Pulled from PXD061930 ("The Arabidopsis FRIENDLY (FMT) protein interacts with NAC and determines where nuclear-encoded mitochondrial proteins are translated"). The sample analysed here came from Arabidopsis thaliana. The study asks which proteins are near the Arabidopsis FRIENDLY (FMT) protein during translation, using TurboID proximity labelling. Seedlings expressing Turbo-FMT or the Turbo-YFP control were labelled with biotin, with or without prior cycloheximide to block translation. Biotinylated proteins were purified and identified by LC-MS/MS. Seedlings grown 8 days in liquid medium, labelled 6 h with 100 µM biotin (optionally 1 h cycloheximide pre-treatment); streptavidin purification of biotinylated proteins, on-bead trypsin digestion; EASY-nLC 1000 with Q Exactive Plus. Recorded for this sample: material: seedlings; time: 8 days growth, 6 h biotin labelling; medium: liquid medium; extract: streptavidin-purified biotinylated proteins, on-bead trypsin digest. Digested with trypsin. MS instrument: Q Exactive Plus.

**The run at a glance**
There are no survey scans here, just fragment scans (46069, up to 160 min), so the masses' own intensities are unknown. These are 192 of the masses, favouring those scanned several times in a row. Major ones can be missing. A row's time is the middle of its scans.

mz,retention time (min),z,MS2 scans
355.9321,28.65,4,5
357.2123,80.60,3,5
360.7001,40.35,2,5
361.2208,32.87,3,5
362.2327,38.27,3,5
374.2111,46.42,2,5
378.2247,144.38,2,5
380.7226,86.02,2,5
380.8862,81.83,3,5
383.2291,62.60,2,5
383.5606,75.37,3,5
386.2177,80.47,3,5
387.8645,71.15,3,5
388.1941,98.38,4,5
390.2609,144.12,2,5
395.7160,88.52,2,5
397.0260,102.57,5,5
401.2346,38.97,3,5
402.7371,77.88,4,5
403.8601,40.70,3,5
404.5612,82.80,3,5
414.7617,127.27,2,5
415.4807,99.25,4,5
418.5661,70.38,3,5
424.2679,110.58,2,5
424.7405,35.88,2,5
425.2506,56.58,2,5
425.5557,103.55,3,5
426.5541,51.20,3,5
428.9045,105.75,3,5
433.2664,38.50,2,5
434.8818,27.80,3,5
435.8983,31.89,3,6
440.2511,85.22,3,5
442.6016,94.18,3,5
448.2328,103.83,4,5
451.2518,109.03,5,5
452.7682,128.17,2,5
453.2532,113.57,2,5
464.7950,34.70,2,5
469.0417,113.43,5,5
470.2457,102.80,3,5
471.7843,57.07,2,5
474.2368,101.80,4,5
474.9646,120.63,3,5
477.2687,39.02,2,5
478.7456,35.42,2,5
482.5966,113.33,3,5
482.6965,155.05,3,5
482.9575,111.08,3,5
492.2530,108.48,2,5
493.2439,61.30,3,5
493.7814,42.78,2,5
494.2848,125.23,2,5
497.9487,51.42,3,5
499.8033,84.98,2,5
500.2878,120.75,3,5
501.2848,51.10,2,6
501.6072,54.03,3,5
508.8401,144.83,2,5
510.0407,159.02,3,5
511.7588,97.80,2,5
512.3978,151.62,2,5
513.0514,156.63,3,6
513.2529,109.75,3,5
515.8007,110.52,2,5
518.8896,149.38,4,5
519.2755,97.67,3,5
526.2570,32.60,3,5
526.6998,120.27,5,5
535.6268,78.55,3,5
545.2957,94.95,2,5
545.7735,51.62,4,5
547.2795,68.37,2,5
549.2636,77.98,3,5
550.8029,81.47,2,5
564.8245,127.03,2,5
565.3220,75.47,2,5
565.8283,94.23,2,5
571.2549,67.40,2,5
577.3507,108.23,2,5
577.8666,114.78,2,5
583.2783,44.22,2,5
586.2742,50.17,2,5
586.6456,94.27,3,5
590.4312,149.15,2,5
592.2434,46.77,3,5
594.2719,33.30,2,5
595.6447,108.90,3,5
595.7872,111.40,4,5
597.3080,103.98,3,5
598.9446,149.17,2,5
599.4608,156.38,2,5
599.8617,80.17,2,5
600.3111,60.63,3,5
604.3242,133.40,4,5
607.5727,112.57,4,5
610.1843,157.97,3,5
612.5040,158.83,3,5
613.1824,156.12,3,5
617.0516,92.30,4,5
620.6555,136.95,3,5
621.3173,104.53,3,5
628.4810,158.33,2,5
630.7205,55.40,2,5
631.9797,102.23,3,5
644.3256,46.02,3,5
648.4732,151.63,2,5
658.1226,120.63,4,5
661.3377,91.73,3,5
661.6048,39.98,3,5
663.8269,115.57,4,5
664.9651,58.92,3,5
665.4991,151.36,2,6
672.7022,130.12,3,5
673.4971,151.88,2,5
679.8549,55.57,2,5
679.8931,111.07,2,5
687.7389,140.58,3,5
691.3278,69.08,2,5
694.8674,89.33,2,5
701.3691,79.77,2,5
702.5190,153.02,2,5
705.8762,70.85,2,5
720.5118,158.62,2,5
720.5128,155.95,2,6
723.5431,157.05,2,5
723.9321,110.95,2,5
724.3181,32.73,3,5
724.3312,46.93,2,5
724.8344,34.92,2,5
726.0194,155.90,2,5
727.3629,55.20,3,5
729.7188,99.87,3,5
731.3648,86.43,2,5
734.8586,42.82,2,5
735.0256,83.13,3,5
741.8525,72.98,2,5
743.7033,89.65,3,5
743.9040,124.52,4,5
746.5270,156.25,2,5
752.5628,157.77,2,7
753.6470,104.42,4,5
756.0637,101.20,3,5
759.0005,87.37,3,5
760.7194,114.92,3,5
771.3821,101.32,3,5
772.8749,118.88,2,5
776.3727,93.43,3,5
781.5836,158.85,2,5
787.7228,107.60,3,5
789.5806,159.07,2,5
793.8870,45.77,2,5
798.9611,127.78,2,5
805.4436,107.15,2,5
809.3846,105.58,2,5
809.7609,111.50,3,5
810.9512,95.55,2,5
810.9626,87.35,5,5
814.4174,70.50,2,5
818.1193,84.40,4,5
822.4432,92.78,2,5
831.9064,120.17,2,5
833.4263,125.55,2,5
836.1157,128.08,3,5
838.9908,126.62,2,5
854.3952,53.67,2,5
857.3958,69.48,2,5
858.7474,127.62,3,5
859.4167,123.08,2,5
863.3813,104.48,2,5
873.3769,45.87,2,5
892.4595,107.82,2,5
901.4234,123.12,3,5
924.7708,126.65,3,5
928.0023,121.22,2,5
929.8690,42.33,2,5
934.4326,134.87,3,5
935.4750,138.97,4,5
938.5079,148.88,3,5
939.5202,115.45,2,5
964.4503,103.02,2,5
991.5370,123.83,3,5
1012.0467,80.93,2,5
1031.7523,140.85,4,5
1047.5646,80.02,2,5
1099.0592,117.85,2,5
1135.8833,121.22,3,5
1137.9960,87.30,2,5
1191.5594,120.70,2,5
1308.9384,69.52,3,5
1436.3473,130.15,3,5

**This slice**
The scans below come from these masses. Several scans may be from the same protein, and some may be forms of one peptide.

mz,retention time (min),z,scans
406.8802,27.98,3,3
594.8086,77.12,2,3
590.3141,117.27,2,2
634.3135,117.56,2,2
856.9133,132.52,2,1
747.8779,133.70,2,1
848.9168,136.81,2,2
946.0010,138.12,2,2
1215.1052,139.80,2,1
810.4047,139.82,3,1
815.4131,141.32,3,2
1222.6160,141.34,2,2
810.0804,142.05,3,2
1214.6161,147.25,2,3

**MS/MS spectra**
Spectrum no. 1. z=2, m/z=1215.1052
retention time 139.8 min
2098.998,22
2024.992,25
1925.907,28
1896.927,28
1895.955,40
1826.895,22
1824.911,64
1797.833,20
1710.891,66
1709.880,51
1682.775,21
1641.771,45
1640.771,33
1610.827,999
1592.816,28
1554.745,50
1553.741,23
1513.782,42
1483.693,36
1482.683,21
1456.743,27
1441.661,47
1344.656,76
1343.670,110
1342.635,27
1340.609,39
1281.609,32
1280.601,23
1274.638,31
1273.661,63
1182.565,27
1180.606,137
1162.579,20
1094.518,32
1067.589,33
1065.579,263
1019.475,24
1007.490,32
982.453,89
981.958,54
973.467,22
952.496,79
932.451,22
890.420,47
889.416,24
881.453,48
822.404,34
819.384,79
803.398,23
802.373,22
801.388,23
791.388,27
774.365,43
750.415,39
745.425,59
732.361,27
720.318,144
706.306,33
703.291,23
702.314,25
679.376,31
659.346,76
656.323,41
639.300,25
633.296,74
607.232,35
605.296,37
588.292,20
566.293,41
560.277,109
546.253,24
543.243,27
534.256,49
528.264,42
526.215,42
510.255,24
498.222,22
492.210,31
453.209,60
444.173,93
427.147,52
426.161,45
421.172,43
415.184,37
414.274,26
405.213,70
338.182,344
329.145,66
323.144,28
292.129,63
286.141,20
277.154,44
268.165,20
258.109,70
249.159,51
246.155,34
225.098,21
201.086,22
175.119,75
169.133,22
Fragment annotation: y1 = 175.119, int(EA) = 201.086, a2 = 249.159, int(QE) = 258.109, int(PGL) = 268.165, b2 = 277.154, int(ADV) = 286.141, int(YQ) = 292.129, int(QEA) = 329.145, y2 = 338.182, b3 = 405.213, int(EADV) = 415.184, int(YQE) = 421.172, int(QEAD) = 444.173, y3 = 453.209, int(YQEA) = 492.210, b4 = 534.256, int(PGLYN(+0.98)) = 546.253, y4 = 566.293, b5 = 605.296, y5 = 679.376, b6-H2O = 702.314, b6-NH3 = 703.291, b6 = 720.318, y6 = 750.415, a7 = 791.388, b7-H2O = 801.388, b7 = 819.384, y7 = 881.453, y8 = 952.496, b9 = 973.467, y9 = 1065.579, y10-H2O = 1162.579, y10 = 1180.606, y11 = 1343.670, y12 = 1456.743, y13 = 1513.782, y14-H2O = 1592.816, y14 = 1610.827, y15 = 1709.880, y15 M+1 = 1710.891, y16 = 1824.911, y17 = 1895.955, y18 = 2024.992
Candidate: LYQEADVPGLYN(+0.98)LAMAIIDYR, 99%

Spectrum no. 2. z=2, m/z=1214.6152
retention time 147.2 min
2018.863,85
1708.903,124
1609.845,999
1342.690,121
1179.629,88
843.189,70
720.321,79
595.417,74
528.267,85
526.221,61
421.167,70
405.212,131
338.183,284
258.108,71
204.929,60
Compared with scan 1, the neutral mass is about 0.98 Da lighter. Shared peaks include that scan's b3, b6 and y2. Shifted by that mass: that scan's y10 to 1179.629, y11 to 1342.690, y14 to 1609.845, y15 to 1708.903.
Fragment annotation: int(QE) = 258.108, y2 = 338.183, b3 = 405.212, b6 = 720.321, y10 = 1179.629, y11 = 1342.690, y14 = 1609.845, y15 = 1708.903
Candidate: LYQEADVPGLYNLAMAIIDYR, 90%

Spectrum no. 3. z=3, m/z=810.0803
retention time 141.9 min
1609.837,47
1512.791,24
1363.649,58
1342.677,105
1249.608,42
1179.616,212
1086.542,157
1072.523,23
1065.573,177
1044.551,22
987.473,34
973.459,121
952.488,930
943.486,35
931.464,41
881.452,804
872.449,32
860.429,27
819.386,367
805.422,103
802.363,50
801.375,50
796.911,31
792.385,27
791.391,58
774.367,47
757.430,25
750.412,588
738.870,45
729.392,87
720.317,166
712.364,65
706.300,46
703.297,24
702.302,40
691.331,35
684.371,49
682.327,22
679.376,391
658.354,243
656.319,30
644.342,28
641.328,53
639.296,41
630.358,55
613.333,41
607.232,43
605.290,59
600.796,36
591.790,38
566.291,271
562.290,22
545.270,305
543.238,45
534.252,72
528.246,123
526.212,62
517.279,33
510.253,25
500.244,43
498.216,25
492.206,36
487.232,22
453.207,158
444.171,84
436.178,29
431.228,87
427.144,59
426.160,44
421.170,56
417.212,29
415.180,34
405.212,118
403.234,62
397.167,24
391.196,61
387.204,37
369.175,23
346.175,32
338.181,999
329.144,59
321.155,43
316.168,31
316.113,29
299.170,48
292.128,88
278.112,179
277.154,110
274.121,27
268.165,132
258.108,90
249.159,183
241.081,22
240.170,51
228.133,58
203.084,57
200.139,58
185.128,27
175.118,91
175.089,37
The same neutral mass as scan 2, at another charge, but 5 min earlier. Shared peaks include that scan's b3, b6, y2, y10, y11 and y14.
Fragment annotation: int(AM-CO) = 175.089, y1 = 175.118, int(LA) = 185.128, int(NL-CO) = 200.139, int(AM) = 203.084, int(NL) = 228.133, a2 = 249.159, int(QE) = 258.108, int(PGL) = 268.165, int(AMA) = 274.121, b2 = 277.154, int(YN) = 278.112, int(YQ) = 292.128, int(NLA) = 299.170, int(EAD) = 316.113, int(LAM) = 316.168, y2-NH3 = 321.155, int(QEA) = 329.144, y2 = 338.181, int(DVPG) = 369.175, b3-H2O = 387.204, int(LYN) = 391.196, b3 = 405.212, int(EADV) = 415.180, int(YQE) = 421.170, int(PGLY) = 431.228, y3-NH3 = 436.178, int(QEAD) = 444.171, y3 = 453.207, int(YQEA) = 492.206, b4 = 534.252, int(PGLYN) = 545.270, y4 = 566.291, b5 = 605.290, int(PGLYNL) = 658.354, y5 = 679.376, b6-H2O = 702.302, b6-NH3 = 703.297, b6 = 720.317, y6 = 750.412, a7 = 791.391, y14-NH3^2 = 796.911, b7-H2O = 801.375, b7-NH3 = 802.363, y14^2 = 805.422, b7 = 819.386, y7 = 881.452, y8 = 952.488, b9 = 973.459, y9 = 1065.573, b10 = 1086.542, y10 = 1179.616, b11 = 1249.608, y11 = 1342.677, b12 = 1363.649, y13 = 1512.791, y14 = 1609.837
Candidate: LYQEADVPGLYNLAMAIIDYR, 99%

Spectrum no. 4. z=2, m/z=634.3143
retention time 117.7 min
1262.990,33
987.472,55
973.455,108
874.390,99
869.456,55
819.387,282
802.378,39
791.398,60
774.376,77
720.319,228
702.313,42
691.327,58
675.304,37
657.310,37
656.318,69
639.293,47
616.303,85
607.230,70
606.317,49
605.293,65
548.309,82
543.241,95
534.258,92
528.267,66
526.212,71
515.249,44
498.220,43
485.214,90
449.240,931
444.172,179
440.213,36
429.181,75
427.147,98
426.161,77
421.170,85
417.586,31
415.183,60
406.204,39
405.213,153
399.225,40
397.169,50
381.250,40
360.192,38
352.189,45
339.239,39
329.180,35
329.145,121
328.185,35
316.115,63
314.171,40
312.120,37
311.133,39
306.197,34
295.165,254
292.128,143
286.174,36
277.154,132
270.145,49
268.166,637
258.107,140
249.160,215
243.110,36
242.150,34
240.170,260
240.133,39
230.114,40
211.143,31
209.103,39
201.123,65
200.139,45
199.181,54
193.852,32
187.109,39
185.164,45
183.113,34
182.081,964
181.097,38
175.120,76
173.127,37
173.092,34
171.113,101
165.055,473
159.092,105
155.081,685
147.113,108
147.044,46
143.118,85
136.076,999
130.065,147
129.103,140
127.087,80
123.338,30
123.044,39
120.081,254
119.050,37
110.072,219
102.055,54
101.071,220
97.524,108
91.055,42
Against scan 2, this peptide measures about 1160.60 Da lighter. The peaks in common include scan 2's b3 and b6. Moved by the same mass: that scan's y14 to 449.240 (y4 here), y15 to 548.309 (y5 here).
Fragment annotation: immonium Q = 101.071, immonium E = 102.055, immonium Y = 136.076, y1 = 182.081, a2 = 249.160, int(PGL) = 268.166, b2 = 277.154, y2 = 295.165, int(QEA-H2O) = 311.133, int(EAD) = 316.115, int(QEA) = 329.145, y3 = 352.189, b3 = 405.213, int(EADV) = 415.183, int(YQE) = 421.170, int(QEAD) = 444.172, y4 = 449.240, b4 = 534.258, y5 = 548.309, b5 = 605.293, b6-H2O = 702.313, b6 = 720.319, a7 = 791.398, b7 = 819.387, b9 = 973.455
Candidate: LYQEADVPGLY, 99%

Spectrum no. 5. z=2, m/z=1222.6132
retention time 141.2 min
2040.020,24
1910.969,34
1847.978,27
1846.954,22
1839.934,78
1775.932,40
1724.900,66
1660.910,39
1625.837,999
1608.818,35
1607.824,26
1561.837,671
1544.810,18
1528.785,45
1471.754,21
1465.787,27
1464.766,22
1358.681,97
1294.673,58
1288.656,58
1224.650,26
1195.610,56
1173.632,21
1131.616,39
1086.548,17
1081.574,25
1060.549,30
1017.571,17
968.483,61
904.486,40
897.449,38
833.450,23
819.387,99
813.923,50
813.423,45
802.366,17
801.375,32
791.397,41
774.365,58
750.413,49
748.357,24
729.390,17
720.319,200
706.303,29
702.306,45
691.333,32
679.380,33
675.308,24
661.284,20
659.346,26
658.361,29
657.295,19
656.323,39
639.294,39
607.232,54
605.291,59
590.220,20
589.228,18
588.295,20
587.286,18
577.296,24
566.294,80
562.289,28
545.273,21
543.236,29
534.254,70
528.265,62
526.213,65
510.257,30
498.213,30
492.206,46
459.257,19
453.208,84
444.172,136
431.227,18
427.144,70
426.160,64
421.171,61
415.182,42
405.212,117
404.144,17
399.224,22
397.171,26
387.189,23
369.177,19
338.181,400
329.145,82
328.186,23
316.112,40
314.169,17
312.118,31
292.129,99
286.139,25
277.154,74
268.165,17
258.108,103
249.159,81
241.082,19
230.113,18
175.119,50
Against scan 3, the neutral mass is about 15.99 Da heavier. Shared peaks include that scan's b7, b10, y1, y2, y3, y4, y5 and y6. Moved by the same mass: scan 3's y7 to 897.449, y8 to 968.483, y9 to 1081.574, y10 to 1195.610, y11 to 1358.681.
Fragment annotation: y1 = 175.119, int(QE-CO) = 230.113, a2 = 249.159, int(QE) = 258.108, int(PGL) = 268.165, b2 = 277.154, int(ADV) = 286.139, int(YQ) = 292.129, int(EAD) = 316.112, int(QEA) = 329.145, y2 = 338.181, int(DVPG) = 369.177, b3 = 405.212, int(EADV) = 415.182, int(YQE) = 421.171, int(PGLY) = 431.227, int(QEAD) = 444.172, y3 = 453.208, int(YQEA) = 492.206, b4 = 534.254, int(PGLYN) = 545.273, y4 = 566.294, a5 = 577.296, b5-H2O = 587.286, b5 = 605.291, y5 = 679.380, b6-H2O = 702.306, b6 = 720.319, y6 = 750.413, a7 = 791.397, b7-H2O = 801.375, b7-NH3 = 802.366, y14^2 = 813.423, y14^2 M+1 = 813.923, b7 = 819.387, y7-CH4SO = 833.450, y7 = 897.449, y8-CH4SO = 904.486, y8 = 968.483, y9-CH4SO = 1017.571, y9 = 1081.574, b10 = 1086.548, y10-CH4SO = 1131.616, y10 = 1195.610, y11-CH4SO = 1294.673, y11 = 1358.681, y12 = 1471.754, y13 = 1528.785, y14-CH4SO = 1561.837, y14-H2O = 1607.824, y14-NH3 = 1608.818, y14 = 1625.837, y15-CH4SO = 1660.910, y15 = 1724.900, y16-CH4SO = 1775.932, y16 = 1839.934, y17 = 1910.969, y18 = 2040.020
Candidate: LYQEADVPGLYNLAM(+15.99)AIIDYR, 99%

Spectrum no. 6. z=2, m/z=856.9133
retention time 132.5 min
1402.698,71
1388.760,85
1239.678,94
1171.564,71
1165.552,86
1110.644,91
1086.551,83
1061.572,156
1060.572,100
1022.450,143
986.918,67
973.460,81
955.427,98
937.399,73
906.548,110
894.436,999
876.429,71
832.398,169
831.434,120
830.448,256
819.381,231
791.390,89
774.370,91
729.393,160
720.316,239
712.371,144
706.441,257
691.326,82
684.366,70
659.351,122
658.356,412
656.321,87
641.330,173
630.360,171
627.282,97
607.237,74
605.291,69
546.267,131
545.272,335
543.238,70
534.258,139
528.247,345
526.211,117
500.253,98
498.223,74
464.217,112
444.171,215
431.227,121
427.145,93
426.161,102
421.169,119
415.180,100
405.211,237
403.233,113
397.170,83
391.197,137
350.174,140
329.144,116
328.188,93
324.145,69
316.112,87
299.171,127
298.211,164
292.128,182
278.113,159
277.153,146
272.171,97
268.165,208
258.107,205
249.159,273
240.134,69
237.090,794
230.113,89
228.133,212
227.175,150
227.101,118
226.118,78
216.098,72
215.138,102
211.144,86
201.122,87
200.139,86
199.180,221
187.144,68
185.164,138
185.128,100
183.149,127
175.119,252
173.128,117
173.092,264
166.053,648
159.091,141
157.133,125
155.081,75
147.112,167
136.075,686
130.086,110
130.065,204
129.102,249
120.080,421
Against scan 5, the neutral mass is about 731.40 Da lighter. Recurring here: scan 5's b2, b3, b4, b5, b6, b7 and b10. Moved by the same mass: scan 5's y7 to 166.053 (y1 here), y8 to 237.090 (y2 here), y9 to 350.174 (y3 here), y10 to 464.217 (y4 here), y11 to 627.282 (y5 here).
Fragment annotation: immonium Y = 136.075, y1 = 166.053, y2-CH4SO = 173.092, y2 = 237.090, a2 = 249.159, int(PGL) = 268.165, b2 = 277.153, int(NLA) = 299.171, int(EAD) = 316.112, int(QEA) = 329.144, y3 = 350.174, int(LYN) = 391.197, b3 = 405.211, int(EADV) = 415.180, int(YQE) = 421.169, int(PGLY) = 431.227, int(QEAD) = 444.171, y4 = 464.217, b4 = 534.258, int(PGLYN) = 545.272, b5 = 605.291, y5 = 627.282, int(PGLYNL) = 658.356, b6 = 720.316, a7 = 791.390, b7 = 819.381, y8 = 894.436, b9 = 973.460, b10 = 1086.551
Candidate: LYQEADVPGLYNLAM(+15.99), 99%

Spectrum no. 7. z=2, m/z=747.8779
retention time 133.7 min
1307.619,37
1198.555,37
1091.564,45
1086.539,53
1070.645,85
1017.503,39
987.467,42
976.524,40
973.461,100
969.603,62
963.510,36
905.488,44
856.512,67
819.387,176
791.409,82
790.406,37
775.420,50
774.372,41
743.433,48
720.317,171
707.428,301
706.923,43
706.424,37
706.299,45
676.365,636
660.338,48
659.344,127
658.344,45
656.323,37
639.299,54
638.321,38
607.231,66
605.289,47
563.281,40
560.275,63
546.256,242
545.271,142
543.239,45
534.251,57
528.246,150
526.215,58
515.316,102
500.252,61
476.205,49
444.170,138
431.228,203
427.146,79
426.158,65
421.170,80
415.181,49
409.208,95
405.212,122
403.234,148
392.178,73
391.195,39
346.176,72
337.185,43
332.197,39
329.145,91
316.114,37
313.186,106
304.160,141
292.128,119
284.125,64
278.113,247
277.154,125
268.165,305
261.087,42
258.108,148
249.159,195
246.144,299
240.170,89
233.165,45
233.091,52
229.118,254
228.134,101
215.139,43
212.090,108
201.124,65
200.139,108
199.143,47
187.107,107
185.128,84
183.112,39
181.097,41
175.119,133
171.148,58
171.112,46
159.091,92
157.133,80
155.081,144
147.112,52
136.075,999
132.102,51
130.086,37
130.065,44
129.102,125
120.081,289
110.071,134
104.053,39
Compared with scan 4, the neutral mass is about 227.13 Da heavier. Shared peaks include that scan's b2, b3, b4, b5, b6, b7 and b9. Moved by the same mass: that scan's y1 to 409.208 (y3 here), y4 to 676.365 (y6 here).
Fragment annotation: y1 = 132.102, immonium Y = 136.075, y2-H2O = 228.134, y2-NH3 = 229.118, y2 = 246.144, a2 = 249.159, int(PGL) = 268.165, b2 = 277.154, int(EAD) = 316.114, int(QEA) = 329.145, y3-H2O = 391.195, y3-NH3 = 392.178, b3 = 405.212, y3 = 409.208, int(EADV) = 415.181, int(YQE) = 421.170, int(PGLY) = 431.228, int(QEAD) = 444.170, b4 = 534.251, int(PGLYN) = 545.271, b5 = 605.289, y6-NH3 = 659.344, y6 = 676.365, b6 = 720.317, b7 = 819.387, b9 = 973.461, b10 = 1086.539
Candidate: LYQEADVPGLYNL, 99%

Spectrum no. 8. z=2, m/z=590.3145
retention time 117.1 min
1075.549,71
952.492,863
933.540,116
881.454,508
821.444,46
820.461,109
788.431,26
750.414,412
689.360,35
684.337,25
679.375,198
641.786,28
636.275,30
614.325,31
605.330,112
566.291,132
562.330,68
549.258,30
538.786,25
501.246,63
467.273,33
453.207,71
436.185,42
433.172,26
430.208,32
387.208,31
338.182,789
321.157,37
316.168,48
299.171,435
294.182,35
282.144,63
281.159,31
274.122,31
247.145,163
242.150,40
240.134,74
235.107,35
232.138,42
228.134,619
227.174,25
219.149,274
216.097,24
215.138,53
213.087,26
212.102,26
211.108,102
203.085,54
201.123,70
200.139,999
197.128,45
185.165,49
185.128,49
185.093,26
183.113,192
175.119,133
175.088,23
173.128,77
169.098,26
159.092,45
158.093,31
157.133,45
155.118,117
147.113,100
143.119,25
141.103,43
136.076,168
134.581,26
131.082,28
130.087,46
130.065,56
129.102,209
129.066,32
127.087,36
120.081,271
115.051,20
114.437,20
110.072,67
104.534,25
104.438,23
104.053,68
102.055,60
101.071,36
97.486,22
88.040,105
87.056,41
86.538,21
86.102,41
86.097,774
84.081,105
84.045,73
Against scan 3, this peptide measures about 1248.60 Da lighter. The peaks in common include scan 3's y1, y2, y3, y4, y5, y6, y7 and y8.
Fragment annotation: immonium L/I = 86.097, a1 = 87.056, immonium D = 88.040, immonium M = 104.053, immonium Y = 136.076, int(LA-CO) = 157.133, y1-NH3 = 158.093, int(AM-CO) = 175.088, y1 = 175.119, int(LA) = 185.128, a2 = 200.139, int(AM) = 203.085, b2-NH3 = 211.108, int(II) = 227.174, b2 = 228.134, int(AMA) = 274.122, b3-H2O = 281.159, b3-NH3 = 282.144, b3 = 299.171, int(LAM) = 316.168, y2-NH3 = 321.157, y2 = 338.182, int(LAMA) = 387.208, b4 = 430.208, y3-NH3 = 436.185, y3 = 453.207, b5 = 501.246, y4 = 566.291, b6 = 614.325, y5 = 679.375, y6 = 750.414, y7 = 881.454, y8 = 952.492
Candidate: NLAMAIIDYR, 99%

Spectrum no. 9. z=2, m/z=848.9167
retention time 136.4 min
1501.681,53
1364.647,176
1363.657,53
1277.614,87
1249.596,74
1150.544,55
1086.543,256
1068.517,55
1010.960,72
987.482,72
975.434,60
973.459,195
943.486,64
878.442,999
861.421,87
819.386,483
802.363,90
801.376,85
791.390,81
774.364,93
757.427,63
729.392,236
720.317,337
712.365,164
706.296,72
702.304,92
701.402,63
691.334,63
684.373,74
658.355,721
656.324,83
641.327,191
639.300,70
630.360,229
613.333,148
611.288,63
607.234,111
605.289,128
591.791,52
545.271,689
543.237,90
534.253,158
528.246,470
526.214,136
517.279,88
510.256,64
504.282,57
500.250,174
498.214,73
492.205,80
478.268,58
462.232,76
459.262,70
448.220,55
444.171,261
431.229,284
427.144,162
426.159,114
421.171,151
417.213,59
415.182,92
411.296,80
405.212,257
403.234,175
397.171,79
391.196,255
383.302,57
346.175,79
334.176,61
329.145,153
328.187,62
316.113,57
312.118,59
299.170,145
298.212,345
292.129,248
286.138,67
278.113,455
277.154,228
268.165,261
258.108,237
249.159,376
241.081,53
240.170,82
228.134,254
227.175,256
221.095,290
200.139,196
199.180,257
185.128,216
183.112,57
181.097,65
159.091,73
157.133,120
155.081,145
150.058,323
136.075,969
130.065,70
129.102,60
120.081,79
Compared with scan 6, the neutral mass is about 15.99 Da lighter. Shared peaks include scan 6's b2, b3, b4, b5, b6, b7, b9 and b10. Shifted by that mass: scan 6's y1 to 150.058, y2 to 221.095, y3 to 334.176, y4 to 448.220, y5 to 611.288.
Fragment annotation: immonium Y = 136.075, y1 = 150.058, y2 = 221.095, a2 = 249.159, int(PGL) = 268.165, b2 = 277.154, int(ADV) = 286.138, int(NLA) = 299.170, int(EAD) = 316.113, int(QEA) = 329.145, y3 = 334.176, int(LYN) = 391.196, b3 = 405.212, int(EADV) = 415.182, int(YQE) = 421.171, int(PGLY) = 431.229, int(QEAD) = 444.171, y4 = 448.220, int(YNLA) = 462.232, int(YQEA) = 492.205, int(LYNL) = 504.282, b4 = 534.253, int(PGLYN) = 545.271, b5 = 605.289, y5 = 611.288, int(PGLYNL) = 658.355, b6-H2O = 702.304, b6 = 720.317, a7 = 791.390, b7-H2O = 801.376, b7-NH3 = 802.363, b7 = 819.386, y8-NH3 = 861.421, y8 = 878.442, b9 = 973.459, b10 = 1086.543, b11 = 1249.596, b12 = 1363.657
Candidate: LYQEADVPGLYNLAM, 99%

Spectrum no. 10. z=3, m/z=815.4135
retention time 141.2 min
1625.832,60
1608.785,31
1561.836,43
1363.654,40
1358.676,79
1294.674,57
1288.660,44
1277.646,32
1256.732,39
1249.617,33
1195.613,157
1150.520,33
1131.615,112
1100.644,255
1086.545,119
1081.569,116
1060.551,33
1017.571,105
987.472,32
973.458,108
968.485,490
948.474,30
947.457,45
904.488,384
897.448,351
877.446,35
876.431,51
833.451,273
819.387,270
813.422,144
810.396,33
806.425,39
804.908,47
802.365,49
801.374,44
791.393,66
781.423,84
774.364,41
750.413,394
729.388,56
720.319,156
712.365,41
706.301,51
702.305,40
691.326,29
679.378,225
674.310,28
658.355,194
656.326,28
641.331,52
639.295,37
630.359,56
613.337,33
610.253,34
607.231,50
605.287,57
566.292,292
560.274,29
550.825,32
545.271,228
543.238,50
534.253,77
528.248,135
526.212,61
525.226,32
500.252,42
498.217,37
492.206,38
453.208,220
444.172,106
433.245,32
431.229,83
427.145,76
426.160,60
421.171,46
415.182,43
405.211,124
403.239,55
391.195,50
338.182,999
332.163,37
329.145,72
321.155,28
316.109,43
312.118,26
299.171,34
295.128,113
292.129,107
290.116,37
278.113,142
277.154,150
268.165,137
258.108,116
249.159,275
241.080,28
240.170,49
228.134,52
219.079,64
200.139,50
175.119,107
The same neutral mass as scan 5, in a different charge state and at about the same time. Shared peaks include scan 5's y6, y7, y8, y9, y10, y11, y14 and y14^2.
Fragment annotation: y1 = 175.119, int(NL-CO) = 200.139, int(AM(+15.99)) = 219.079, int(NL) = 228.134, a2 = 249.159, int(QE) = 258.108, int(PGL) = 268.165, b2 = 277.154, int(YN) = 278.113, int(AM(+15.99)A) = 290.116, int(YQ) = 292.129, int(NLA) = 299.171, y2-NH3 = 321.155, int(QEA) = 329.145, int(LAM(+15.99)) = 332.163, y2 = 338.182, int(LYN) = 391.195, b3 = 405.211, int(EADV) = 415.182, int(YQE) = 421.171, int(PGLY) = 431.229, int(QEAD) = 444.172, y3 = 453.208, int(YQEA) = 492.206, b4 = 534.253, int(PGLYN) = 545.271, y4 = 566.292, b5 = 605.287, int(PGLYNL) = 658.355, y5 = 679.378, b6-H2O = 702.305, b6 = 720.319, y6 = 750.413, y14-CH4SO^2 = 781.423, a7 = 791.393, b7-H2O = 801.374, b7-NH3 = 802.365, y14-NH3^2 = 804.908, y14^2 = 813.422, b7 = 819.387, y7-CH4SO = 833.451, y7 = 897.448, y8-CH4SO = 904.488, y8 = 968.485, b9 = 973.458, y9-CH4SO = 1017.571, y9 = 1081.569, b10 = 1086.545, y10-CH4SO = 1131.615, y10 = 1195.613, b11 = 1249.617, y11-CH4SO = 1294.674, y11 = 1358.676, b12 = 1363.654, y14-CH4SO = 1561.836, y14 = 1625.832
Candidate: LYQEADVPGLYNLAM(+15.99)AIIDYR, 99%

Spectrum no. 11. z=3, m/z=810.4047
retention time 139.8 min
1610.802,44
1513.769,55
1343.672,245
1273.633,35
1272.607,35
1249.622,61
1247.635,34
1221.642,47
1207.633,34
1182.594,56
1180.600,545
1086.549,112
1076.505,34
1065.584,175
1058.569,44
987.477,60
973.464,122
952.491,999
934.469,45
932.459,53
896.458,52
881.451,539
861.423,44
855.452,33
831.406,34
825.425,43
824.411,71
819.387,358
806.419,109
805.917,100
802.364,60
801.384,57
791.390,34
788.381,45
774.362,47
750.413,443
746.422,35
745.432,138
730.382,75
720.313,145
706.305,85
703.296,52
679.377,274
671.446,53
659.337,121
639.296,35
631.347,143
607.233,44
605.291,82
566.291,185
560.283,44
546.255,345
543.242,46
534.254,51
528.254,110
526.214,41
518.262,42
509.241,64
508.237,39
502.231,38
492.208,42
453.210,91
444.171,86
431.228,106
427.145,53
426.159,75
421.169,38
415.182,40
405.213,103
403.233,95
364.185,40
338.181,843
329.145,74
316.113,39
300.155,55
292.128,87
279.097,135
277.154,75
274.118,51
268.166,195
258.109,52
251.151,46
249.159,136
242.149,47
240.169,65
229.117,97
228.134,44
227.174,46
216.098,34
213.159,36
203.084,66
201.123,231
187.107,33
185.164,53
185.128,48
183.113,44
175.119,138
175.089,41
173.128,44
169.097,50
The same neutral mass as scan 1, at another charge and at about the same time. The peaks in common include scan 1's y6, y7, y8, y9, y10, y11, y13 and y14.
Fragment annotation: int(AM-CO) = 175.089, y1 = 175.119, int(LA) = 185.128, int(N(+0.98)L-CO) = 201.123, int(AM) = 203.084, int(II) = 227.174, int(N(+0.98)L) = 229.117, a2 = 249.159, int(QE) = 258.109, int(PGL) = 268.166, b2 = 277.154, int(YN(+0.98)) = 279.097, int(YQ) = 292.128, int(N(+0.98)LA) = 300.155, int(EAD) = 316.113, int(QEA) = 329.145, y2 = 338.181, b3 = 405.213, int(EADV) = 415.182, int(YQE) = 421.169, int(PGLY) = 431.228, int(QEAD) = 444.171, y3 = 453.210, int(YQEA) = 492.208, b4 = 534.254, int(PGLYN(+0.98)) = 546.255, y4 = 566.291, b5 = 605.291, int(PGLYN(+0.98)L) = 659.337, y5 = 679.377, b6-NH3 = 703.296, b6 = 720.313, y6 = 750.413, a7 = 791.390, b7-H2O = 801.384, b7-NH3 = 802.364, y14^2 = 805.917, y14^2 M+1 = 806.419, b7 = 819.387, y15^2 = 855.452, y7 = 881.451, y8-H2O = 934.469, y8 = 952.491, b9 = 973.464, y9 = 1065.584, b10 = 1086.549, y10 = 1180.600, b11 = 1249.622, y11 = 1343.672, y13 = 1513.769, y14 = 1610.802
Candidate: LYQEADVPGLYN(+0.98)LAMAIIDYR, 99%

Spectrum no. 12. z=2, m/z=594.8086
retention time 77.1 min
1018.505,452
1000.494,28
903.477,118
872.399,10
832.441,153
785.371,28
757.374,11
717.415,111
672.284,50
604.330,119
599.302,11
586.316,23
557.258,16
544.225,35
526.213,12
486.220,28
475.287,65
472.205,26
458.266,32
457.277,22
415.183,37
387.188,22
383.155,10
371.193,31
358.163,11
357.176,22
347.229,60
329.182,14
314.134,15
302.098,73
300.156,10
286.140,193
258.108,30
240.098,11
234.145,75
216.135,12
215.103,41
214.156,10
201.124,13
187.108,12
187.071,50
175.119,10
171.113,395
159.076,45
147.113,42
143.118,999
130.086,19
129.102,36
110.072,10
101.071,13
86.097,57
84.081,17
Fragment annotation: immonium K-NH3 = 84.081, immonium L/I = 86.097, immonium Q = 101.071, y1-H2O = 129.102, y1-NH3 = 130.086, a2 = 143.118, y1 = 147.113, int(DA-CO) = 159.076, b2 = 171.113, int(DA) = 187.071, int(VD-CO) = 187.108, int(LS) = 201.124, int(VD) = 215.103, y2-H2O = 216.135, y2 = 234.145, int(EQ-H2O) = 240.098, int(EQ) = 258.108, b3 = 286.140, int(ADI) = 300.156, int(DAD) = 302.098, a4 = 329.182, y3 = 347.229, b4 = 357.176, int(DIE) = 358.163, int(IEQ) = 371.193, int(DADI) = 415.183, y4-H2O = 457.277, y4-NH3 = 458.266, b5 = 472.205, y4 = 475.287, int(DIEQ) = 486.220, y5-H2O = 586.316, y5 = 604.330, y6 = 717.415, y7 = 832.441, y8 = 903.477, y9-H2O = 1000.494, y9 = 1018.505
Candidate: AVDADIEQLSK, 99%

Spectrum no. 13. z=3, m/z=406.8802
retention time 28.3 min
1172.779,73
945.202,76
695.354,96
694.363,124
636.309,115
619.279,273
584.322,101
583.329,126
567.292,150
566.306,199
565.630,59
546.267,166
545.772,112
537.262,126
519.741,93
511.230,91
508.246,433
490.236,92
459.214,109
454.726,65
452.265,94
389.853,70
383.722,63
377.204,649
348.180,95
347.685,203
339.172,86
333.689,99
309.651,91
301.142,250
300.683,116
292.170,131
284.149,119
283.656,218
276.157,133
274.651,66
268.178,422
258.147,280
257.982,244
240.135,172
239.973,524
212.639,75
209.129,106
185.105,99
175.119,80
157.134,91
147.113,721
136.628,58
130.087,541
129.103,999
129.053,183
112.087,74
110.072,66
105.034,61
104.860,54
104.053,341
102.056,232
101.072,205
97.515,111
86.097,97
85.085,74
Fragment annotation: immonium Q = 101.072, immonium E = 102.056, immonium M = 104.053, immonium R-NH3 = 112.087, y1-H2O = 129.103, y1-NH3 = 130.087, y1 = 147.113, y2-H2O = 258.147, b2-NH3 = 268.178, y2 = 276.157, b5-NH3^2 = 283.656, b5^2 = 292.170, y5-H2O^2 = 309.651, b6-NH3^2 = 347.685, y3 = 377.204, b4-NH3 = 452.265, y4-H2O = 490.236, y4 = 508.246, y9-NH3^2 = 537.262, y9^2 = 545.772, b5-NH3 = 566.306, b5 = 583.329, y5-NH3 = 619.279, y5 = 636.309, b6-NH3 = 694.363
Candidate: KRPSNQMTEK, 99%

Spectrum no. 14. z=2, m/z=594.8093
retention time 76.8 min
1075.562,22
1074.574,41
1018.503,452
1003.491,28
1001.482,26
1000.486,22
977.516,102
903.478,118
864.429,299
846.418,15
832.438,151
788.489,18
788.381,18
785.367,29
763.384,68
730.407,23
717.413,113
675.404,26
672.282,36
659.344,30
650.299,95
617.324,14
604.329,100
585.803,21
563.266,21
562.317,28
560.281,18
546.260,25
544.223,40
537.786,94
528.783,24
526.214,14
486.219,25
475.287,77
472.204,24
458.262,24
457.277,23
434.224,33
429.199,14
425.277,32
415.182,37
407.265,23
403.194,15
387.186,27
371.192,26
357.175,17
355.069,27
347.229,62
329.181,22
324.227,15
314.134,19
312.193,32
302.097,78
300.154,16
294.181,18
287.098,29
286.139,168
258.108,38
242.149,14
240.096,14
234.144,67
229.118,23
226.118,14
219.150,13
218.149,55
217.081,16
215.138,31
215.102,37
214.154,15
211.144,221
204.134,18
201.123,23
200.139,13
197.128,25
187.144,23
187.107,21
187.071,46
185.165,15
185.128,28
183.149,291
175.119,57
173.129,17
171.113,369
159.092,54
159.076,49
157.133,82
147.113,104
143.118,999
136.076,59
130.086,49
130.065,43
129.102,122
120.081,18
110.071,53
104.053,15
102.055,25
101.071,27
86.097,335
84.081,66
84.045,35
Same precursor as scan 12 and at about the same time. The peaks in common include scan 12's y2, y3, y4, y5, y6, y7, y8 and y9.
Fragment annotation: immonium E-H2O = 84.045, immonium K-NH3 = 84.081, immonium L/I = 86.097, immonium Q = 101.071, immonium E = 102.055, y1-H2O = 129.102, y1-NH3 = 130.086, a2 = 143.118, y1 = 147.113, int(DA-CO) = 159.076, b2 = 171.113, int(LS-CO) = 173.129, int(DA) = 187.071, int(VD-CO) = 187.107, int(LS) = 201.123, int(QL-CO) = 214.154, int(VD) = 215.102, int(DI) = 229.118, y2 = 234.144, int(EQ-H2O) = 240.096, int(QL) = 242.149, int(EQ) = 258.108, b3 = 286.139, int(ADI) = 300.154, int(DAD) = 302.097, a4 = 329.181, y3 = 347.229, b4 = 357.175, int(IEQ) = 371.192, int(DADI) = 415.182, int(ADIE) = 429.199, y4-H2O = 457.277, y4-NH3 = 458.262, b5 = 472.204, y4 = 475.287, int(DIEQ) = 486.219, parent-H2O^2 = 585.803, y5 = 604.329, y6 = 717.413, y7 = 832.438, y8 = 903.478, y9-H2O = 1000.486, y9-NH3 = 1001.482, y9 = 1018.503
Candidate: AVDADIEQLSK, 99%

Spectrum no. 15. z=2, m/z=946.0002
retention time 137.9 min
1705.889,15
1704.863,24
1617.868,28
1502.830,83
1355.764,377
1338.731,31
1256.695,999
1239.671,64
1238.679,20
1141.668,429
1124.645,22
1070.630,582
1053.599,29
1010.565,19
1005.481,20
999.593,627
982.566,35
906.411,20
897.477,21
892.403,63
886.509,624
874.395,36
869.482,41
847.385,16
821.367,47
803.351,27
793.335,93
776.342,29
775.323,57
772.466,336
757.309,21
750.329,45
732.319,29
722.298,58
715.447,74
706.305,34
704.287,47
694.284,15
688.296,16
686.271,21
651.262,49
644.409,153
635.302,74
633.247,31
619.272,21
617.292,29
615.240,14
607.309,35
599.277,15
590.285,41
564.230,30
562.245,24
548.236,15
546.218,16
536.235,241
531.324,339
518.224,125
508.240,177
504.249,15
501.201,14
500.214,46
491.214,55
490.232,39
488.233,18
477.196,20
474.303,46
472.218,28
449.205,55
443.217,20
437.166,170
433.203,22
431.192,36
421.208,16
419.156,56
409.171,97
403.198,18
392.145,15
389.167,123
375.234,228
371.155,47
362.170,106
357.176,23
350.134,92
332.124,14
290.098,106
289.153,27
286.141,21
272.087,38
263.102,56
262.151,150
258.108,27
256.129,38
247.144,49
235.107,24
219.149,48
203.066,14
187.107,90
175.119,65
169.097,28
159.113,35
Fragment annotation: a2 = 159.113, b2-H2O = 169.097, y1 = 175.119, b2 = 187.107, int(SD) = 203.066, int(FV-CO) = 219.149, int(DF-CO) = 235.107, int(FV) = 247.144, b3-H2O = 256.129, int(DAA) = 258.108, y2 = 262.151, int(DF) = 263.102, int(SSD-H2O) = 272.087, int(VDA) = 286.141, int(SSD) = 290.098, int(SDF-H2O) = 332.124, int(SDF) = 350.134, int(VDAA) = 357.176, int(DFV) = 362.170, b4-H2O = 371.155, y3 = 375.234, b4 = 389.167, int(SSDF) = 437.166, int(SDFV) = 449.205, y4 = 474.303, int(DFVD) = 477.196, a5 = 508.240, b5-H2O = 518.224, y5 = 531.324, b5 = 536.235, a6 = 607.309, b6-H2O = 617.292, b6 = 635.302, y6 = 644.409, y7 = 715.447, b7-H2O = 732.319, b7 = 750.329, y8 = 772.466, b8-H2O = 803.351, b8 = 821.367, y9-NH3 = 869.482, b9-H2O = 874.395, y9 = 886.509, b9 = 892.403, y10-NH3 = 982.566, y10 = 999.593, b10 = 1005.481, y11-NH3 = 1053.599, y11 = 1070.630, y12-NH3 = 1124.645, y12 = 1141.668, y13-H2O = 1238.679, y13-NH3 = 1239.671, y13 = 1256.695, y14-NH3 = 1338.731, y14 = 1355.764, y15 = 1502.830, y16 = 1617.868
Candidate: VSSDFVDAALNGAIGVISR, 99%

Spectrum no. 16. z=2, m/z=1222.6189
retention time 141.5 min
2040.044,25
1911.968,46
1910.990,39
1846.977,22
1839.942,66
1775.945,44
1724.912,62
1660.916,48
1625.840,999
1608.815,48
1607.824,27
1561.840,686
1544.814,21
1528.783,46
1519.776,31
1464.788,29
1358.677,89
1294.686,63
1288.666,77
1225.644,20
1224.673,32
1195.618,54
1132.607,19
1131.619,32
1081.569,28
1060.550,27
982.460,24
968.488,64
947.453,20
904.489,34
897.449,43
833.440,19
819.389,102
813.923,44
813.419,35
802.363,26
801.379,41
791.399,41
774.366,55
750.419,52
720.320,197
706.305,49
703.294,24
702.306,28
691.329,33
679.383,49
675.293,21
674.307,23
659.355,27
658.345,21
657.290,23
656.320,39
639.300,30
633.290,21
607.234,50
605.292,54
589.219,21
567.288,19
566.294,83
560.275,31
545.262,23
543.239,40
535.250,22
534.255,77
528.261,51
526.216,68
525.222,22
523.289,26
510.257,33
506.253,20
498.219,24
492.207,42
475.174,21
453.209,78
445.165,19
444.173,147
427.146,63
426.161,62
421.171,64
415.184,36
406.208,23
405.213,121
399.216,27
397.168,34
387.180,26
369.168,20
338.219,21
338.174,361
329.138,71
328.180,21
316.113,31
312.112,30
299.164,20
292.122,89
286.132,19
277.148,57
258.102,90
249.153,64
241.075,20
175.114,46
The same neutral mass as scan 10, at another charge and at about the same time. Recurring here: that scan's y6, y7, y8, y9, y10, y11, y14 and y14^2.
Fragment annotation: int(EAD) = 316.113, b3 = 405.213, int(EADV) = 415.184, int(YQE) = 421.171, int(QEAD) = 444.173, y3 = 453.209, int(YQEA) = 492.207, b4 = 534.255, y4 = 566.294, b5 = 605.292, y5 = 679.383, b6-H2O = 702.306, b6-NH3 = 703.294, b6 = 720.320, y6 = 750.419, a7 = 791.399, b7-H2O = 801.379, b7-NH3 = 802.363, y14^2 = 813.419, y14^2 M+1 = 813.923, b7 = 819.389, y7 = 897.449, y8-CH4SO = 904.489, y8 = 968.488, y9 = 1081.569, y10-CH4SO = 1131.619, y10 = 1195.618, y11-CH4SO = 1294.686, y11 = 1358.677, y13-CH4SO = 1464.788, y13 = 1528.783, y14-CH4SO = 1561.840, y14-H2O = 1607.824, y14-NH3 = 1608.815, y14 = 1625.840, y15-CH4SO = 1660.916, y15 = 1724.912, y16-CH4SO = 1775.945, y16 = 1839.942, y17-CH4SO = 1846.977, y17 = 1910.990
Candidate: LYQEADVPGLYNLAM(+15.99)AIIDYR, 90%

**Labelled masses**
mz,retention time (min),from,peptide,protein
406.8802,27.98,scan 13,KRPSNQMTEK,FMT
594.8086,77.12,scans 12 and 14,AVDADIEQLSK,FMT
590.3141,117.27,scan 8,NLAMAIIDYR,FMT
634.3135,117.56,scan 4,LYQEADVPGLY,FMT
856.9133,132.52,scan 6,LYQEADVPGLYNLAM(+15.99),FMT
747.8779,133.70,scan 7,LYQEADVPGLYNL,FMT
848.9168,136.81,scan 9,LYQEADVPGLYNLAM,FMT
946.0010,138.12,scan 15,VSSDFVDAALNGAIGVISR,FMT
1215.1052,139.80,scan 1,LYQEADVPGLYN(+0.98)LAMAIIDYR,FMT
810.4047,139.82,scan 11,LYQEADVPGLYN(+0.98)LAMAIIDYR,FMT
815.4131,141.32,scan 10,LYQEADVPGLYNLAM(+15.99)AIIDYR,FMT
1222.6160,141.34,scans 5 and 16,LYQEADVPGLYNLAM(+15.99)AIIDYR,FMT
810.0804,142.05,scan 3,LYQEADVPGLYNLAMAIIDYR,FMT
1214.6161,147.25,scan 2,LYQEADVPGLYNLAMAIIDYR,FMT

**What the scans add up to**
- Scans 1, 2, 3, 4, 5, 6, 7, 8, 9, 10, 11, 12, 13, 14, 15 and 16: 8 peptides of Clustered mitochondria protein (FMT, F4J5S1). These scans cover residues 440-458, 484-504 and 551-571 of its 1407 residues.